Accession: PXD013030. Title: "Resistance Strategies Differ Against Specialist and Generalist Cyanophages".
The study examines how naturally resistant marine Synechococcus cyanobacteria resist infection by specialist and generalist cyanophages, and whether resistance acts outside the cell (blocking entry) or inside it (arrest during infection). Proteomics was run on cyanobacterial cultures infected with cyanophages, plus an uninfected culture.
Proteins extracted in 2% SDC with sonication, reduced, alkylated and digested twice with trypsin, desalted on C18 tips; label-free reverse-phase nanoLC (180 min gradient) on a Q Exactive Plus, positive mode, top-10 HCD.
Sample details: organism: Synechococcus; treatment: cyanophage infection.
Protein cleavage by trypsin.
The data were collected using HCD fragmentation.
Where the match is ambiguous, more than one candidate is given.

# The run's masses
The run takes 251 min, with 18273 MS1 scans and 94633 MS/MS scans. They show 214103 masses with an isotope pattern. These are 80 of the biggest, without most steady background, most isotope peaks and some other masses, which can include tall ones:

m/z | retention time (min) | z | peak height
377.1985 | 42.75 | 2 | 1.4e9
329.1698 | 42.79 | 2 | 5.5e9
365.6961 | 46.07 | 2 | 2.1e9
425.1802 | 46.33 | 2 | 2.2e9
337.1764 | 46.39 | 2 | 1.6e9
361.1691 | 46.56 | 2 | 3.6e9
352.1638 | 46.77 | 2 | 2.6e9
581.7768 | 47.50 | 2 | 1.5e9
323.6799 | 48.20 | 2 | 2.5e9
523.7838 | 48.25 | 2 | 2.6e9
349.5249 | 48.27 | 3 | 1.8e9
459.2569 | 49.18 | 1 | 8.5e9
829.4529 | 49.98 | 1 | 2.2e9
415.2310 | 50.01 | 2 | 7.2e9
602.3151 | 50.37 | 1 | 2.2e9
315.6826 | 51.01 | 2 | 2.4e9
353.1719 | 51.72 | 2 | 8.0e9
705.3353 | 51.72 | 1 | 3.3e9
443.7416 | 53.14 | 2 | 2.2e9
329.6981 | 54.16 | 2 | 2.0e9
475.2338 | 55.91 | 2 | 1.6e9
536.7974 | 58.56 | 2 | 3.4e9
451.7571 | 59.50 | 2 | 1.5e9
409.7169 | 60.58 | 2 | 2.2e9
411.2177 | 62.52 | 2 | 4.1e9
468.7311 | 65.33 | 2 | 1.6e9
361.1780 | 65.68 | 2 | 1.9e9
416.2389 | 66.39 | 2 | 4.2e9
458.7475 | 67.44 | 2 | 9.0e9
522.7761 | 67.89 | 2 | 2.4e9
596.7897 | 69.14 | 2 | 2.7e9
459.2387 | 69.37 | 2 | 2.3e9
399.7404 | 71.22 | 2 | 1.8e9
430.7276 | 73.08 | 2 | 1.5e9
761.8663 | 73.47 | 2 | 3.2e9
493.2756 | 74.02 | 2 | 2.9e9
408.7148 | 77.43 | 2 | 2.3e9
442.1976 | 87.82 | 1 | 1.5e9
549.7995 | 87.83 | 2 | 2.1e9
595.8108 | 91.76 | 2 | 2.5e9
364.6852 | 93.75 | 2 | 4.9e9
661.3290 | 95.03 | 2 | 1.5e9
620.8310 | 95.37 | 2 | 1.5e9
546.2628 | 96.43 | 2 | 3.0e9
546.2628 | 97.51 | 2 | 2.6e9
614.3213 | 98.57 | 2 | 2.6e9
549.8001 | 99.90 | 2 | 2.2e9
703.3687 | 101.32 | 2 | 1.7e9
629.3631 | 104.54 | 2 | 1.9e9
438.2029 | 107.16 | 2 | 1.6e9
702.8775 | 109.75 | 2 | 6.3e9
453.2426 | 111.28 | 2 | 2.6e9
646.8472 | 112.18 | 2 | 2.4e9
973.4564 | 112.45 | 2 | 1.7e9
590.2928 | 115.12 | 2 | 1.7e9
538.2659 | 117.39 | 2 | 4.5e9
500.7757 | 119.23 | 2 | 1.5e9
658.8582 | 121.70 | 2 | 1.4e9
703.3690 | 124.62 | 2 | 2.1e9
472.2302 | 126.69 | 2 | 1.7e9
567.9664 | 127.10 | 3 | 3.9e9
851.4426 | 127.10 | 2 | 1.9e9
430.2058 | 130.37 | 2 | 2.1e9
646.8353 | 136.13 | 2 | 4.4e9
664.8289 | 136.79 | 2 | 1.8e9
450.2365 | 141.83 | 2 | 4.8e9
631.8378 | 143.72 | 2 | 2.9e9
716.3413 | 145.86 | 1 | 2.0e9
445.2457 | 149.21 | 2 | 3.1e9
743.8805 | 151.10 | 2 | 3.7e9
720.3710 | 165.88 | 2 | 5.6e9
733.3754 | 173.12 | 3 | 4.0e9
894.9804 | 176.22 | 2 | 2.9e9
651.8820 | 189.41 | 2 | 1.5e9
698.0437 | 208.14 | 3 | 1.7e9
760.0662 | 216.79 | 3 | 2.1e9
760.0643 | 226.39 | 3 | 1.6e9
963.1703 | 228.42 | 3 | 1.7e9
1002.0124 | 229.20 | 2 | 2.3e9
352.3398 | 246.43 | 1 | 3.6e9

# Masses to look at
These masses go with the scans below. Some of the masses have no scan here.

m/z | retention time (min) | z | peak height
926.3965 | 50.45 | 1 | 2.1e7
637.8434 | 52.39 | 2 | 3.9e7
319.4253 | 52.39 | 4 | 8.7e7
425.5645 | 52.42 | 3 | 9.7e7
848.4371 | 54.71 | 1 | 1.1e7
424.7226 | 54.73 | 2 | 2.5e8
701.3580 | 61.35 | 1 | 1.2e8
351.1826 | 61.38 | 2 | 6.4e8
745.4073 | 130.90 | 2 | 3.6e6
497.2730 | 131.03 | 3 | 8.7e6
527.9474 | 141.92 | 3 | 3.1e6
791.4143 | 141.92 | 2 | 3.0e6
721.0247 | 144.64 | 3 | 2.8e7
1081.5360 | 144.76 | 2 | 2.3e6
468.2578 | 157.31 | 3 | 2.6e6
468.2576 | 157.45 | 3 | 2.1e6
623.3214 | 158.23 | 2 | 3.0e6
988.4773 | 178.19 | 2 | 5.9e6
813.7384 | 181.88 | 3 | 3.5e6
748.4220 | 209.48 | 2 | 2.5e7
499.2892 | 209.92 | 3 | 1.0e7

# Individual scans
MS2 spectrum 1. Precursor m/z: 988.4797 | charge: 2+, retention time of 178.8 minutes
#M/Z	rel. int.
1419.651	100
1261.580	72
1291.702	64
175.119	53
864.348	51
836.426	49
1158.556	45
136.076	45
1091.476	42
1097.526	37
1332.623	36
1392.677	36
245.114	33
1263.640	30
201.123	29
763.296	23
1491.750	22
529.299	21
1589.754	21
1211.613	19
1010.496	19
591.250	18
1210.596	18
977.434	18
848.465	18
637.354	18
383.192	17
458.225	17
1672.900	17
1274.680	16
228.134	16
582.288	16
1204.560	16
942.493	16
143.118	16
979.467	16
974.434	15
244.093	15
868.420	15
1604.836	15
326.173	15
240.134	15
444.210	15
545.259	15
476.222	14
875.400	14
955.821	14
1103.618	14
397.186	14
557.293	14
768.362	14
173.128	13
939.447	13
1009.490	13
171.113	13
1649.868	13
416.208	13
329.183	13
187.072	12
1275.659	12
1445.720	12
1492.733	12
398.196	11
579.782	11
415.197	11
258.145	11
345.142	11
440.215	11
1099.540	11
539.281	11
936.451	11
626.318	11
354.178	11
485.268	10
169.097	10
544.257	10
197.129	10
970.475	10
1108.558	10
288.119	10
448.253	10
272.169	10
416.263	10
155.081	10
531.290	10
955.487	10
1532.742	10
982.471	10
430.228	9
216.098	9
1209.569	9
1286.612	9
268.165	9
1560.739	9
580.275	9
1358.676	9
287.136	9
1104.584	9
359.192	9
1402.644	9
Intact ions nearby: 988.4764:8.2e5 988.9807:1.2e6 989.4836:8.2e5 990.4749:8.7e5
Top candidate: VTGEGISAGLNITGDDWDR
Estimated probability: 90%
Other possibilities: -
Identified fragments:
1419.651  y_13
1261.580  y_11
175.119  y_1
864.348  y_7
1091.476  y_9
1332.623  y_12
201.123  b_2
763.296  y_6
529.299  a_6
1589.754  y_15
591.250  y_4
977.434  y_8
1204.560  y_10
979.467  precursor-H2O²⁺
244.093  int GEG
240.134  b_3-H2O
444.210  b_5
476.222  y_3
557.293  b_6
173.128  a_2
329.183  int NIT
258.145  b_3
345.142  int TGEG
539.281  b_6-H2O
626.318  b_7-H2O
288.119  int TGE
1532.742  y_14
216.098  int SAG

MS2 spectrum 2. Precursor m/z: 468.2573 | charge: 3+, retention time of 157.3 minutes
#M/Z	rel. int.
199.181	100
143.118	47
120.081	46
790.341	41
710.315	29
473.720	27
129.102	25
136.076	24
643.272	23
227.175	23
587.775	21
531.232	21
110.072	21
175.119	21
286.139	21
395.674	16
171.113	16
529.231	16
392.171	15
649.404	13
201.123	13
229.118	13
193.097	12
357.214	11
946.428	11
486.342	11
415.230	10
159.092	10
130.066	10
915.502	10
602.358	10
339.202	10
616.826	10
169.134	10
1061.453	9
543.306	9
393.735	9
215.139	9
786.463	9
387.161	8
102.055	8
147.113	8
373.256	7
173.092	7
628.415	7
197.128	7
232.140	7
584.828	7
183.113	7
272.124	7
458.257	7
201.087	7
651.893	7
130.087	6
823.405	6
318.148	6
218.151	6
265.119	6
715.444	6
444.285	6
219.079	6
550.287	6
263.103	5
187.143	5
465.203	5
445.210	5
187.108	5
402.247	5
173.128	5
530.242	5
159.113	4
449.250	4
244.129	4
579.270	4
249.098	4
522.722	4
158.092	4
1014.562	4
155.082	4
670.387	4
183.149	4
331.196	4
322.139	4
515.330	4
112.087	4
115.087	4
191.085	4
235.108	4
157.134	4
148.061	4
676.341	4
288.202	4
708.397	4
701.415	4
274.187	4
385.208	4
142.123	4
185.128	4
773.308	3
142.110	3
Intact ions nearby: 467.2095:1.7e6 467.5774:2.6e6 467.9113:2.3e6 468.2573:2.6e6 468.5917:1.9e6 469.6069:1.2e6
Top candidate: GLM(ox)AVEHYLVVR
Estimated probability: 99%
Other possibilities: -
Identified fragments:
143.118  a_2
136.076  Y immonium
110.072  H immonium
175.119  y_1
171.113  b_2
649.404  y_5
486.342  y_4
915.502  y_7
616.826  y_10²⁺
543.306  y_9²⁺
393.735  y_6²⁺
786.463  y_6
102.055  E immonium
373.256  y_3
584.828  y_10-CH4SO²⁺
458.257  y_7²⁺
318.148  b_3
449.250  y_7-H2O²⁺
158.092  y_1-NH3
112.087  R-NH3 immonium
274.187  y_2

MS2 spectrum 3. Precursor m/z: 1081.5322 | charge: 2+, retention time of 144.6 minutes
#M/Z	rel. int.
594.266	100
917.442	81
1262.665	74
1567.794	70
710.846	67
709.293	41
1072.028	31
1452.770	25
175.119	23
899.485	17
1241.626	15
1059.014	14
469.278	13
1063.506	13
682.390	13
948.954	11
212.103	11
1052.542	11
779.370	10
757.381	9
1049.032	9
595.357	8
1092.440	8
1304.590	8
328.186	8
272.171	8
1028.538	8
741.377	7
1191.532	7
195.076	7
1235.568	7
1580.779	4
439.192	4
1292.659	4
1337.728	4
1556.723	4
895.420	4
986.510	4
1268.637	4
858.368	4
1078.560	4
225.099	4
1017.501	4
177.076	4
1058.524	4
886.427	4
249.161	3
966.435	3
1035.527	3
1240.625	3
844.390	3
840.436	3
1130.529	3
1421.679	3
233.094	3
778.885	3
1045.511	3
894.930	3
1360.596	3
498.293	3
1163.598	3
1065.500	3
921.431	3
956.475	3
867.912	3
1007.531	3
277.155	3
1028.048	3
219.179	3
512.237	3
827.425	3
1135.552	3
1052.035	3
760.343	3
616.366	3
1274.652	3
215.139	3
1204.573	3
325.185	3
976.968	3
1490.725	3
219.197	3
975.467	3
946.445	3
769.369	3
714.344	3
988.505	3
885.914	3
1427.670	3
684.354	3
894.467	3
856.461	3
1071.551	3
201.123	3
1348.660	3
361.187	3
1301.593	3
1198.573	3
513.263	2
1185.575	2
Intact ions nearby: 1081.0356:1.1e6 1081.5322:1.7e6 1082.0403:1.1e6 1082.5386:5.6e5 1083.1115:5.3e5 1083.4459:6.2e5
Top candidate: LVDVAQDVIVREDDC(cam)GTTR via the M+1 peak
Estimated probability: 99%
Other possibilities: -
Identified fragments:
594.266  y_5
917.442  y_16²⁺
1567.794  b_14
710.846  y_12²⁺
709.293  y_6
1072.028  precursor-H2O²⁺
1452.770  b_13
175.119  y_1
1092.440  y_9-NH3
1304.590  y_11-NH3
328.186  b_3
741.377  b_7
966.435  y_17-NH3²⁺
498.293  b_5
867.912  y_15²⁺

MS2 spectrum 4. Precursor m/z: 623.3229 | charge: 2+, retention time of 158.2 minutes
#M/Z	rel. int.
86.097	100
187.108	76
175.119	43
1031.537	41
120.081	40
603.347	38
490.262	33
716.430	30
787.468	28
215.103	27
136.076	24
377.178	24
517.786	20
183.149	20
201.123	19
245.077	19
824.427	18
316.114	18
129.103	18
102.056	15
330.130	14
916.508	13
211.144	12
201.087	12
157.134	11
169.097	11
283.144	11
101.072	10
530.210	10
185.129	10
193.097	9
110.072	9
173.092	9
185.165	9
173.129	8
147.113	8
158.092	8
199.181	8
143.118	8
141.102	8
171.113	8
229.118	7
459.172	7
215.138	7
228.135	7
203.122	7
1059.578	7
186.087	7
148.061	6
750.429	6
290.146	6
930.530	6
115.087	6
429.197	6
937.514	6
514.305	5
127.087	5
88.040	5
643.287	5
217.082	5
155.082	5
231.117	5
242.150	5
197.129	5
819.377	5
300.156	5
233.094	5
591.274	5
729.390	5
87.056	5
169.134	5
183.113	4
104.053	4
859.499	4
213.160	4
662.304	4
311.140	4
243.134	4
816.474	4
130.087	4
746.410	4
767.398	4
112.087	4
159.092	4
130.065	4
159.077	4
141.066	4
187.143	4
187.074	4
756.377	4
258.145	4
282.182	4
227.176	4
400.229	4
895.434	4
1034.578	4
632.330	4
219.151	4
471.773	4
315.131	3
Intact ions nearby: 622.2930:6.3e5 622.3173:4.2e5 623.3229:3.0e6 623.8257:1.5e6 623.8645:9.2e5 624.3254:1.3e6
Top candidate: DVDEALLLSDR
Estimated probability: 99%
Other possibilities: -
Identified fragments:
86.097  L/I immonium
187.108  a_2
175.119  y_1
1031.537  y_9
603.347  y_5
490.262  y_4
716.430  y_6
787.468  y_7
215.103  b_2
377.178  y_3
201.123  int LS
245.077  int DE
316.114  int DEA
102.056  E immonium
330.130  b_3
916.508  y_8
201.087  int EA
157.134  int AL-CO
530.210  b_5
185.129  int AL
173.092  int EA-CO
173.129  int LS-CO
158.092  y_1-NH3
199.181  int LL-CO
459.172  b_4
290.146  y_2
429.197  int DEAL
88.040  a_1
643.287  b_6
217.082  int DE-CO
183.113  int LS-H2O
112.087  R-NH3 immonium
756.377  b_7
227.176  int LL

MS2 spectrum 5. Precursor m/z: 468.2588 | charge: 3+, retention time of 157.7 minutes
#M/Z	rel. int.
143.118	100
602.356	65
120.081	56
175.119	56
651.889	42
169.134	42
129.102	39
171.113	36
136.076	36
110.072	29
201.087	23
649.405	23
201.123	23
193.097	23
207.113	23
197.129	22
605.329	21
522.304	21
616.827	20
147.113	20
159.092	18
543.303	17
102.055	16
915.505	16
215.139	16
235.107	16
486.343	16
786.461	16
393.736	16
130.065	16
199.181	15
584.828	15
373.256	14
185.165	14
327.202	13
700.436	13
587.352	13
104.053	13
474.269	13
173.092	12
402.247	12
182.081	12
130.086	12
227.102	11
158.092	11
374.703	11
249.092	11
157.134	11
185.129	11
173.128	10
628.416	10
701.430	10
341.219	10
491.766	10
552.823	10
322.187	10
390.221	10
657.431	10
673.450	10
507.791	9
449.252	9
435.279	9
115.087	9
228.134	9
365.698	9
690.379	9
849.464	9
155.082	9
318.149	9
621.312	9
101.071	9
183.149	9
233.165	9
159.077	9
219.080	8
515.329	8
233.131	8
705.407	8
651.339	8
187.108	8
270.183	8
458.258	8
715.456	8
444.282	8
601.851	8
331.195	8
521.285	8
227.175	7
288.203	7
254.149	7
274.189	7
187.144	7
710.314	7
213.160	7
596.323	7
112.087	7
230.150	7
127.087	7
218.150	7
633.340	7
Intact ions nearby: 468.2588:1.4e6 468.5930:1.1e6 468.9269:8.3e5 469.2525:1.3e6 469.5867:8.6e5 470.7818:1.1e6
The same precursor as scan 2 and at about the same time. Shared peaks include that scan's y_3, y_4, y_5, y_6, y_6²⁺, y_7, y_7²⁺ and y_10²⁺.
Top candidate: GLM(ox)AVEHYLVVR
Estimated probability: 90%
Other possibilities: -
Identified fragments:
143.118  a_2
175.119  y_1
171.113  b_2
136.076  Y immonium
110.072  H immonium
649.405  y_5
616.827  y_10²⁺
102.055  E immonium
915.505  y_7
486.343  y_4
786.461  y_6
393.736  y_6²⁺
584.828  y_10-CH4SO²⁺
373.256  y_3
104.053  M immonium
158.092  y_1-NH3
507.791  y_8²⁺
449.252  y_7-H2O²⁺
318.149  b_3
458.258  y_7²⁺
254.149  b_3-CH4SO
274.189  y_2
112.087  R-NH3 immonium

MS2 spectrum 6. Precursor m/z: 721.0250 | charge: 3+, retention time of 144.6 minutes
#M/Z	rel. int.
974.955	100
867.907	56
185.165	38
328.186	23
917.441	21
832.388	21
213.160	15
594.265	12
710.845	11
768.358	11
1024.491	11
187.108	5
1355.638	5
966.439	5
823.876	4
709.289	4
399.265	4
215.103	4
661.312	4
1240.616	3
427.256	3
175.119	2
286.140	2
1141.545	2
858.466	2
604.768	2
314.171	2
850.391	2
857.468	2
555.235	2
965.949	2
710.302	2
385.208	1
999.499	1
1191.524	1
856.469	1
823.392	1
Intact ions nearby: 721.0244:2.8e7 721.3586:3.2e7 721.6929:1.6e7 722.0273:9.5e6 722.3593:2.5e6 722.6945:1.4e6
Top candidate: LVDVAQDVIVREDDC(cam)GTTR
Estimated probability: 99%
Other possibilities: -
Identified fragments:
974.955  y_17²⁺
867.907  y_15²⁺
185.165  a_2
328.186  b_3
917.441  y_16²⁺
832.388  y_14²⁺
213.160  b_2
594.265  y_5
710.845  y_12²⁺
768.358  y_13²⁺
1024.491  y_18²⁺
187.108  int VD-CO
966.439  y_17-NH3²⁺
823.876  y_14-NH3²⁺
709.289  y_6
215.103  int VD
661.312  y_11²⁺
427.256  b_4
175.119  y_1
286.140  int DVA
604.768  y_10²⁺
314.171  int VDV
555.235  y_9²⁺
965.949  y_17-H2O²⁺
385.208  int VDVA

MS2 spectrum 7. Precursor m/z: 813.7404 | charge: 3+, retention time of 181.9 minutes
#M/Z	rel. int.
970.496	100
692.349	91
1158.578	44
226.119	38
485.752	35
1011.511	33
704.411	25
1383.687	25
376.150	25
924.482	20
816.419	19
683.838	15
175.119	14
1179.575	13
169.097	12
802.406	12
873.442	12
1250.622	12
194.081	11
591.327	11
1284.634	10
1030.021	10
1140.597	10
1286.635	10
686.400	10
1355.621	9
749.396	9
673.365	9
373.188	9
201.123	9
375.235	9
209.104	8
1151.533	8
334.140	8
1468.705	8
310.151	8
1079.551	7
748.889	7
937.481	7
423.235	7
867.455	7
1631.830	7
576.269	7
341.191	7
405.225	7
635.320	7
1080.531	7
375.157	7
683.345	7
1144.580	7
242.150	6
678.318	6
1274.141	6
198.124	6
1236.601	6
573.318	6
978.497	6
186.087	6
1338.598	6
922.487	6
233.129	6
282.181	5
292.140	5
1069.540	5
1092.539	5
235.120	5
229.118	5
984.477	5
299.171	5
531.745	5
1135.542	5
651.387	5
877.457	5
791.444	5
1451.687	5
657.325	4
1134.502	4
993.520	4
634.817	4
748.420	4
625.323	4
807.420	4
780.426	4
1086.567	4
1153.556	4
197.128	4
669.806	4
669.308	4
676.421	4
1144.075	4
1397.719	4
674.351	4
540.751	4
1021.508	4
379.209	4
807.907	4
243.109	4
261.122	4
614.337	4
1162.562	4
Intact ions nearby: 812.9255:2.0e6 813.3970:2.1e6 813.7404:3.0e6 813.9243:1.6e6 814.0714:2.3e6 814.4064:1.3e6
Top candidate: QVLHPM(ox)GWDAFGLPAENAAIER via the M+1 peak
Estimated probability: 30%
Other possibilities: QVLH(ox)PMGWDAFGLPAENAAIER via the M+1 peak - 25%; QVLHP(ox)MGWDAFGLPAENAAIER via the M+1 peak - 25%; QVLHPMGW(ox)DAFGLPAENAAIER via the M+1 peak - 5%
Too few site-determining ions to place the modification firmly.
Identified fragments for the first candidate:
970.496  y_9
485.752  y_9²⁺
175.119  y_1
802.406  y_7
873.442  y_8
1140.597  y_11
1355.621  b_12
673.365  y_6
1151.533  b_10
334.140  int DAF
1468.705  b_13
576.269  b_10²⁺
678.318  b_12²⁺
1338.598  b_12-NH3
282.181  int LPA
531.745  b_9-H2O²⁺
1451.687  b_13-NH3
1134.502  b_10-NH3
669.806  b_12-NH3²⁺
669.308  b_12-H2O²⁺
540.751  b_9²⁺

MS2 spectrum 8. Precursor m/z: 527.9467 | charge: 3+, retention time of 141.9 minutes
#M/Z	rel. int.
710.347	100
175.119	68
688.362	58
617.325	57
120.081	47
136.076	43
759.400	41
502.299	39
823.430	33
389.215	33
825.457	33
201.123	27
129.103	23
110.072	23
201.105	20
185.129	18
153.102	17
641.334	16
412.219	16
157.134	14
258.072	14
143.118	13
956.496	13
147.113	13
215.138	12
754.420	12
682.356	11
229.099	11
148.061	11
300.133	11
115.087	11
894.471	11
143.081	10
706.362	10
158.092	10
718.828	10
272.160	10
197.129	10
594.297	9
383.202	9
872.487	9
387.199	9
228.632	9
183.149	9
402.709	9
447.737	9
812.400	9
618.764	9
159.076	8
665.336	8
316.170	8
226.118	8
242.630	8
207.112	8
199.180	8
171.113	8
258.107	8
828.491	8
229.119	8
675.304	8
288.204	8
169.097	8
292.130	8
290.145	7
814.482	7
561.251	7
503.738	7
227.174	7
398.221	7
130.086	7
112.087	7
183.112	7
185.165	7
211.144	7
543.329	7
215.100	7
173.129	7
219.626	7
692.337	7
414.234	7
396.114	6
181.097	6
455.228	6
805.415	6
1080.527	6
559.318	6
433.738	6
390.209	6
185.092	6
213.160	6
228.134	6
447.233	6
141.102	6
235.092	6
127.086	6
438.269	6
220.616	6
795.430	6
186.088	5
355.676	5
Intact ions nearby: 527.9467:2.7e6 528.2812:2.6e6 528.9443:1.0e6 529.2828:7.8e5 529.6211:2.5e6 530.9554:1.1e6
Top candidate: ERTPPELAADIVDR
Estimated probability: 99%
Other possibilities: -
Identified fragments:
710.347  b_6
175.119  y_1
688.362  y_6
617.325  y_5
759.400  y_7
502.299  y_4
823.430  b_7
389.215  y_3
412.219  b_7²⁺
682.356  a_6
894.471  b_8
158.092  y_1-NH3
872.487  y_8
387.199  b_3
447.737  b_8²⁺
242.630  b_4²⁺
258.107  int AAD
290.145  y_2
112.087  R-NH3 immonium
692.337  b_6-H2O
805.415  b_7-H2O
1080.527  b_10
355.676  b_6²⁺

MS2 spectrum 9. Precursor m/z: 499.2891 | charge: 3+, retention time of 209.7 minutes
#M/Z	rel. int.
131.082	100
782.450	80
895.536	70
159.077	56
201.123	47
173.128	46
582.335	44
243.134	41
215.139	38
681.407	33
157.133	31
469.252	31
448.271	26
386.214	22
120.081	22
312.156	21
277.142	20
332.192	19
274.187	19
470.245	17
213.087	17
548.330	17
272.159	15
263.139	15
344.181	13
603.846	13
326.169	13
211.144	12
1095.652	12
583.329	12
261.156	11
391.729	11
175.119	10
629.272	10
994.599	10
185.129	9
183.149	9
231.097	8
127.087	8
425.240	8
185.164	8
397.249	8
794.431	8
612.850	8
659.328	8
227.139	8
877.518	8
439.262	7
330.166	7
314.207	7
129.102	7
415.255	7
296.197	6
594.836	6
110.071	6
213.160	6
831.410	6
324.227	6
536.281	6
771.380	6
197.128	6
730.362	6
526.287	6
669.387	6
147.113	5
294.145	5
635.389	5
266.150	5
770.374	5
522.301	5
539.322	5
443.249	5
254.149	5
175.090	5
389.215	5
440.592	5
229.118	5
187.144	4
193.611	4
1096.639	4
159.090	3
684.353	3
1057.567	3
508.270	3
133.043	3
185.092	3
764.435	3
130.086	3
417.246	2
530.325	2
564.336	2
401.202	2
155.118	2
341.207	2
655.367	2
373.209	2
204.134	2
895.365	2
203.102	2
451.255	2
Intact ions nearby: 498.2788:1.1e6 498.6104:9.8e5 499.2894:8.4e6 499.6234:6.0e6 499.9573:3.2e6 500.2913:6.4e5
Top candidate: SALETVLTVLHAGGK
Estimated probability: 99%
Other possibilities: -
Identified fragments:
131.082  y_3²⁺
782.450  y_8
895.536  y_9
159.077  b_2
201.123  int TV
173.128  int TV-CO
582.335  y_6
243.134  int LE
215.139  int LT
681.407  y_7
157.133  int AL-CO
469.252  y_5
448.271  y_9²⁺
312.156  int ETV-H2O
332.192  y_4
213.087  int ET-H2O
548.330  y_11²⁺
272.159  b_3
344.181  int LET
603.846  y_12-H2O²⁺
326.169  int LET-H2O
1095.652  y_11
261.156  y_3
391.729  y_8²⁺
994.599  y_10
185.129  int AL
231.097  int ET
185.164  int VL-CO
612.850  y_12²⁺
877.518  y_9-H2O
439.262  y_9-H2O²⁺
330.166  int ETV
314.207  int TVL
129.102  y_1-H2O
415.255  int TVLT
296.197  int TVL-H2O
110.071  H immonium
213.160  int VL
197.128  int LT-H2O
669.387  y_13²⁺
147.113  y_1
539.322  y_11-H2O²⁺
443.249  int LETV
254.149  b_3-H2O
187.144  int LT-CO
764.435  y_8-H2O
130.086  y_1-NH3
401.202  b_4
341.207  y_7²⁺
373.209  a_4
204.134  y_2
203.102  int ET-CO

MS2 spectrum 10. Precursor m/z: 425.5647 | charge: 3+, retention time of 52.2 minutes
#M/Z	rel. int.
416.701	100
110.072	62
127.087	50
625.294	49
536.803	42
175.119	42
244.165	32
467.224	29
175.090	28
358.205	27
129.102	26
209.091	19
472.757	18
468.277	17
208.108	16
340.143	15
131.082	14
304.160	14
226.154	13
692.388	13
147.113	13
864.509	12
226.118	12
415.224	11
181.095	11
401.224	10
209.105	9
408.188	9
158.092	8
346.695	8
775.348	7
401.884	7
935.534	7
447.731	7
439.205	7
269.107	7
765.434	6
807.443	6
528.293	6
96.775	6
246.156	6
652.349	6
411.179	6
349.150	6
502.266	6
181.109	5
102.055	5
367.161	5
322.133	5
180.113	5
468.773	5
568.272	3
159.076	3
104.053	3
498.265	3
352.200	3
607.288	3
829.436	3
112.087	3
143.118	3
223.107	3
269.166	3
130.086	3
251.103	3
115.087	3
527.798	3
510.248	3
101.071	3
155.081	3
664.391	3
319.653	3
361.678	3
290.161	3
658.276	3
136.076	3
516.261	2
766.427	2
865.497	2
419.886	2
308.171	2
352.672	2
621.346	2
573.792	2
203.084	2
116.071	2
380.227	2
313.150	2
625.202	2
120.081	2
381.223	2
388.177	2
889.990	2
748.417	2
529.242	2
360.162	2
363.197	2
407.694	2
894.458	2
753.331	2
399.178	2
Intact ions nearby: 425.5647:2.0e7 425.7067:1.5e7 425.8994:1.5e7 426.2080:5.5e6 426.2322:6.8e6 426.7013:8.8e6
Top candidate: AMHAVIDRHPK
Estimated probability: 99%
Other possibilities: -
Identified fragments:
110.072  H immonium
536.803  y_9²⁺
244.165  y_2
175.090  a_2
358.205  y_9³⁺
129.102  y_1-H2O
468.277  y_8²⁺
340.143  b_3
226.154  y_2-H2O
147.113  y_1
864.509  y_7
401.884  y_10³⁺
935.534  y_8
447.731  b_8²⁺
765.434  y_6
528.293  y_9-NH3²⁺
652.349  y_5
411.179  b_4
322.133  b_3-H2O
104.053  M immonium
112.087  R-NH3 immonium
269.166  y_4²⁺
130.086  y_1-NH3
527.798  y_9-H2O²⁺
510.248  b_5
516.261  b_9²⁺
419.886  precursor-NH3³⁺
308.171  int HAV
203.084  b_2
381.223  y_3
748.417  y_6-NH3
894.458  b_8

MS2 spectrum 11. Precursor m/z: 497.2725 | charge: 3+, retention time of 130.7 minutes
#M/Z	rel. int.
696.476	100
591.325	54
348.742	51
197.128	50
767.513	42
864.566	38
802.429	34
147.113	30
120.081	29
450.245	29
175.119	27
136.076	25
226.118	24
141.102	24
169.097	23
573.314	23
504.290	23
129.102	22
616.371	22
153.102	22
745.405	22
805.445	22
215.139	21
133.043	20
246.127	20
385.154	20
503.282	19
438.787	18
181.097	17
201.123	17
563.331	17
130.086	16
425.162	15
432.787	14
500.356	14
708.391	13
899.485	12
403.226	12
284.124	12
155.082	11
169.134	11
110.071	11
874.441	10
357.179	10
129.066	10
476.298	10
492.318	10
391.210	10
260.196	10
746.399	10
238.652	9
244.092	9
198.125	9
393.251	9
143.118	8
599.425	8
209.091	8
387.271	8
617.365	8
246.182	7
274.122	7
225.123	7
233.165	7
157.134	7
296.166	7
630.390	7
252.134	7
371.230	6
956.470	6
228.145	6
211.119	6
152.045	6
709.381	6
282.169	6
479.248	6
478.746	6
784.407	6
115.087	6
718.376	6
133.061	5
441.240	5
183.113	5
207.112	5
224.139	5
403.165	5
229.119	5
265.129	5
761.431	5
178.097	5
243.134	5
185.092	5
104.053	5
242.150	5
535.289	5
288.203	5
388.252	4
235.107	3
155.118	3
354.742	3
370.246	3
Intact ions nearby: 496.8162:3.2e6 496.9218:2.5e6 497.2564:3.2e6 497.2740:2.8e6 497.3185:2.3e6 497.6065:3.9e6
Top candidate: ARYLSPGELDQIK
Estimated probability: 99%
Other possibilities: -
Identified fragments:
591.325  b_5
802.429  y_7
147.113  y_1
450.245  y_8²⁺
136.076  Y immonium
573.314  b_5-H2O
504.290  b_4
129.102  y_1-H2O
616.371  y_5
745.405  b_7
503.282  y_4
563.331  a_5
130.086  y_1-NH3
899.485  y_8
284.124  int PGE
874.441  b_8
357.179  int LDQ
476.298  a_4
391.210  b_3
260.196  y_2
296.166  b_5²⁺
371.230  y_3-NH3
228.145  b_2
211.119  b_2-NH3
441.240  y_8-H2O²⁺
388.252  y_3
370.246  y_3-H2O

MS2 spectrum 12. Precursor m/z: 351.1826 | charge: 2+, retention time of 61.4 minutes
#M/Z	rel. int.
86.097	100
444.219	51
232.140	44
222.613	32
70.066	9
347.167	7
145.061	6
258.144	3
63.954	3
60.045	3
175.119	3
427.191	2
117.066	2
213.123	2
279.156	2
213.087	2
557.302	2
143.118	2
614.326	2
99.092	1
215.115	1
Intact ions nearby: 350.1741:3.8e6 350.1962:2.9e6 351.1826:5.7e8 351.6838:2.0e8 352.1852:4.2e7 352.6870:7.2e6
Top candidate: SGLPDGR
Estimated probability: 99%
Other possibilities: -
Identified fragments:
86.097  L/I immonium
444.219  y_4
232.140  y_2
222.613  y_4²⁺
70.066  P immonium
347.167  y_3
145.061  b_2
258.144  b_3
60.045  a_1
175.119  y_1
427.191  y_4-NH3
117.066  a_2
279.156  y_5²⁺
213.087  int PD
557.302  y_5
614.326  y_6
215.115  y_2-NH3

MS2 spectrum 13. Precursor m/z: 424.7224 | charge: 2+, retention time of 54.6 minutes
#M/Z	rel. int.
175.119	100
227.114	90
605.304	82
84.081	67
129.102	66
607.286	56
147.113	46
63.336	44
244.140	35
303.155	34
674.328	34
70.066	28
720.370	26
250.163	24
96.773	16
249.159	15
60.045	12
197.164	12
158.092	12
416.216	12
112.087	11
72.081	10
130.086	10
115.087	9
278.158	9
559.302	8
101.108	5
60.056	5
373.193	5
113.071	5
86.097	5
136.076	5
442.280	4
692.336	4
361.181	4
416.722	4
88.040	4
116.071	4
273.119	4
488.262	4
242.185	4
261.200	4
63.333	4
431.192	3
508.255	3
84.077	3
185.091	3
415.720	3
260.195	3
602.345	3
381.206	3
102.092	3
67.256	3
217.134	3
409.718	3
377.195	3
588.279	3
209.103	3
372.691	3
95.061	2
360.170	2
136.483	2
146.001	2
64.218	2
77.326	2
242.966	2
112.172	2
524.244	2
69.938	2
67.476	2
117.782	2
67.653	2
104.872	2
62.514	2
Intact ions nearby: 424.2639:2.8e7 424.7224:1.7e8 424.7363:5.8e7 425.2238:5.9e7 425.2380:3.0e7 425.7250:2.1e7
Top candidate: SRPFADR
Estimated probability: 99%
Other possibilities: -
Identified fragments:
175.119  y_1
227.114  b_2-NH3
605.304  y_5
244.140  b_2
303.155  y_5²⁺
674.328  b_6
70.066  P immonium
60.045  a_1
158.092  y_1-NH3
416.216  precursor-NH3²⁺
112.087  R-NH3 immonium
559.302  b_5
361.181  y_3
88.040  D immonium
273.119  y_2-NH3
488.262  b_4
431.192  int PFAD
508.255  y_4
415.720  precursor-H2O²⁺
381.206  y_6²⁺
588.279  y_5-NH3
372.691  y_6-NH3²⁺

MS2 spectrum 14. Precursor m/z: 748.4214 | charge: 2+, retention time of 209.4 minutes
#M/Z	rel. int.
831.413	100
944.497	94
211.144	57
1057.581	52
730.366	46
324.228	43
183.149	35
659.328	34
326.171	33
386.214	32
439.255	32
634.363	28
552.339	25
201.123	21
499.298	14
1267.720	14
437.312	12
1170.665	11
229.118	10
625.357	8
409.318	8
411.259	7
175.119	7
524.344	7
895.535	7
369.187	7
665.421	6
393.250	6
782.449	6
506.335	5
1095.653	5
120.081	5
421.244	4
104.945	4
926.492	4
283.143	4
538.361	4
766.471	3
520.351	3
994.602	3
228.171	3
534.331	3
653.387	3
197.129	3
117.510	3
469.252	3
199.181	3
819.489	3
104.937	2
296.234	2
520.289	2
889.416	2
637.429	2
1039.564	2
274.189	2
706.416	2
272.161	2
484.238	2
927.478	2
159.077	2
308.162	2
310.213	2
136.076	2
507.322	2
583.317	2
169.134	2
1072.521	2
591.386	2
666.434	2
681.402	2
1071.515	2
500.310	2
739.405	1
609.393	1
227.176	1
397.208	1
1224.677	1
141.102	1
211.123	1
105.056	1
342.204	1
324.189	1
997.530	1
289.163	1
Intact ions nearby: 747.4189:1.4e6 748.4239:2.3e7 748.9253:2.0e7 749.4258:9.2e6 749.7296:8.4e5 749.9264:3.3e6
Same neutral mass as scan 9, at another charge and at about the same time. Recurring here: that scan's b_2, b_3, y_5, y_7, y_8, y_9, y_10 and y_11.
Top candidate: SALETVLTVLHAGGK
Estimated probability: 90%
Other possibilities: -
Identified fragments:
895.535  y_9
782.449  y_8
1095.653  y_11
994.602  y_10
469.252  y_5
272.161  b_3
484.238  b_5-H2O
159.077  b_2
583.317  b_6-H2O
681.402  y_7
1224.677  y_12

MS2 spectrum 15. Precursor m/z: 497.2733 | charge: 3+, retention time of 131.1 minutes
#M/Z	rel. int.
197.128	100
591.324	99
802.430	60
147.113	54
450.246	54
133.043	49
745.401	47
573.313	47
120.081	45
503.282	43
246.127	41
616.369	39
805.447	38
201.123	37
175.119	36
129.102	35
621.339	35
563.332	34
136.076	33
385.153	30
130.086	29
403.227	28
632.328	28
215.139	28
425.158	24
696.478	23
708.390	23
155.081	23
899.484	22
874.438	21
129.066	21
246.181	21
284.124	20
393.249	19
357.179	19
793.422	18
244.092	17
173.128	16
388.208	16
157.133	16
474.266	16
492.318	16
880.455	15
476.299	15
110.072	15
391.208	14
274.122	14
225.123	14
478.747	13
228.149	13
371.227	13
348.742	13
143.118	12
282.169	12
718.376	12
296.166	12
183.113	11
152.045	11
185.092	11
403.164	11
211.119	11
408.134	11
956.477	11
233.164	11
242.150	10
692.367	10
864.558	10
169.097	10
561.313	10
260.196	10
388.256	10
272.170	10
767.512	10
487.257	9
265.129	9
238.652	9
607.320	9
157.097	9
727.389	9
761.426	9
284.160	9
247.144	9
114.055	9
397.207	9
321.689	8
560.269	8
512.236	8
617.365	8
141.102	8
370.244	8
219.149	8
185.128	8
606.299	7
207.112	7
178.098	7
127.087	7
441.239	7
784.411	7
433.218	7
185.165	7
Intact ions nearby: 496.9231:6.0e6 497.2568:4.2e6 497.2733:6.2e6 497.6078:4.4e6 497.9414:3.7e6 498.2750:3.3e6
Same precursor as scan 11 and at about the same time. Recurring here: that scan's y_1, y_2, y_3, y_4, y_5, y_7, y_8 and y_8²⁺.
Top candidate: ARYLSPGELDQIK
Estimated probability: 99%
Other possibilities: -
Identified fragments:
591.324  b_5
802.430  y_7
147.113  y_1
450.246  y_8²⁺
745.401  b_7
573.313  b_5-H2O
503.282  y_4
616.369  y_5
129.102  y_1-H2O
563.332  a_5
136.076  Y immonium
130.086  y_1-NH3
899.484  y_8
874.438  b_8
284.124  int PGE
357.179  int LDQ
391.208  b_3
228.149  b_2
371.227  y_3-NH3
296.166  b_5²⁺
211.119  b_2-NH3
260.196  y_2
388.256  y_3
727.389  b_7-H2O
397.207  int PGEL
512.236  int PGELD
370.244  y_3-H2O
441.239  y_8-H2O²⁺

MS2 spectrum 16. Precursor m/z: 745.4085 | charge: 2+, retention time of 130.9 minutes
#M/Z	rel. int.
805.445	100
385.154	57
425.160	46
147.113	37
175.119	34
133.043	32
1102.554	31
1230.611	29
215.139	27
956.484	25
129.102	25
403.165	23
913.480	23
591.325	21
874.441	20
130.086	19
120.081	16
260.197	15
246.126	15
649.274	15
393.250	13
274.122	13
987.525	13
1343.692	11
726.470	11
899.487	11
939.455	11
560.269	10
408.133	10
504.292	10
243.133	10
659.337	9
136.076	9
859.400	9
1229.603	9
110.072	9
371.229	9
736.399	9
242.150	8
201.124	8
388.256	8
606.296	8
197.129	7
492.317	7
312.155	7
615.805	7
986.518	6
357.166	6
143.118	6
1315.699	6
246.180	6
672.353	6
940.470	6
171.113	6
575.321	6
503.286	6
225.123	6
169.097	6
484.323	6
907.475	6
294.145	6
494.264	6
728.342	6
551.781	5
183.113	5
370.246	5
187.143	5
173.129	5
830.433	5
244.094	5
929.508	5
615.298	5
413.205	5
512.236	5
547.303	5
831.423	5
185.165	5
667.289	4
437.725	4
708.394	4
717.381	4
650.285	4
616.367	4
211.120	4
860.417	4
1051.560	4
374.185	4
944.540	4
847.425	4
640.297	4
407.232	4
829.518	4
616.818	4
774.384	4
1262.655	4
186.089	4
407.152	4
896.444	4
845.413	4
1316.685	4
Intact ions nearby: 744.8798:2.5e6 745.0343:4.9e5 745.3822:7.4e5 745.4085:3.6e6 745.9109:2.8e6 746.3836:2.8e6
Same neutral mass as scan 15, at another charge and at about the same time. The peaks in common include scan 15's b_5, b_8, y_1, y_2, y_3, y_4, y_5 and y_8.
Top candidate: ARYLSPGELDQIK
Estimated probability: 99%
Other possibilities: -
Identified fragments:
147.113  y_1
1102.554  b_10
1230.611  b_11
129.102  y_1-H2O
591.325  b_5
874.441  b_8
130.086  y_1-NH3
260.197  y_2
987.525  b_9
1343.692  b_12
899.487  y_8
504.292  b_4
136.076  Y immonium
371.229  y_3-NH3
736.399  precursor-H2O²⁺
388.256  y_3
615.805  b_11²⁺
986.518  y_9
1315.699  a_12
672.353  b_12²⁺
503.286  y_4
494.264  b_9²⁺
551.781  b_10²⁺
370.246  y_3-H2O
512.236  int PGELD
437.725  b_8²⁺
616.367  y_5
211.120  b_2-NH3
374.185  b_3-NH3
640.297  int PGELDQ
1262.655  y_11

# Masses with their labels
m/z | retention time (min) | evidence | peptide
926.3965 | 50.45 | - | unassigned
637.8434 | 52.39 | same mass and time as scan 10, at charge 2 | AMHAVIDRHPK
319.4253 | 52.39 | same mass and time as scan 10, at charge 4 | AMHAVIDRHPK
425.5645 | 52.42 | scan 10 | AMHAVIDRHPK
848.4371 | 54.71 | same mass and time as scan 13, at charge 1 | SRPFADR
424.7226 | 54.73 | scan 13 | SRPFADR
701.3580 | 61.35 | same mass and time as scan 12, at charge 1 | SGLPDGR
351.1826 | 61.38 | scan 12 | SGLPDGR
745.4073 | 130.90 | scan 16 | ARYLSPGELDQIK
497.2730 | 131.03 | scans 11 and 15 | ARYLSPGELDQIK
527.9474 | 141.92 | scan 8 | ERTPPELAADIVDR
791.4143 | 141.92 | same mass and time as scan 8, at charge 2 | ERTPPELAADIVDR
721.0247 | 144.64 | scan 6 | LVDVAQDVIVREDDC(cam)GTTR
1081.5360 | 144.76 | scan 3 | LVDVAQDVIVREDDC(cam)GTTR via the M+1 peak
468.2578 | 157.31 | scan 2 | GLM(ox)AVEHYLVVR
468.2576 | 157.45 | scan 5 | GLM(ox)AVEHYLVVR
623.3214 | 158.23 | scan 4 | DVDEALLLSDR
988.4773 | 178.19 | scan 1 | VTGEGISAGLNITGDDWDR
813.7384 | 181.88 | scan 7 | QVLHPM(ox)GWDAFGLPAENAAIER via the M+1 peak (site uncertain)
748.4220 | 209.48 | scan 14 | SALETVLTVLHAGGK
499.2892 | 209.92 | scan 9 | SALETVLTVLHAGGK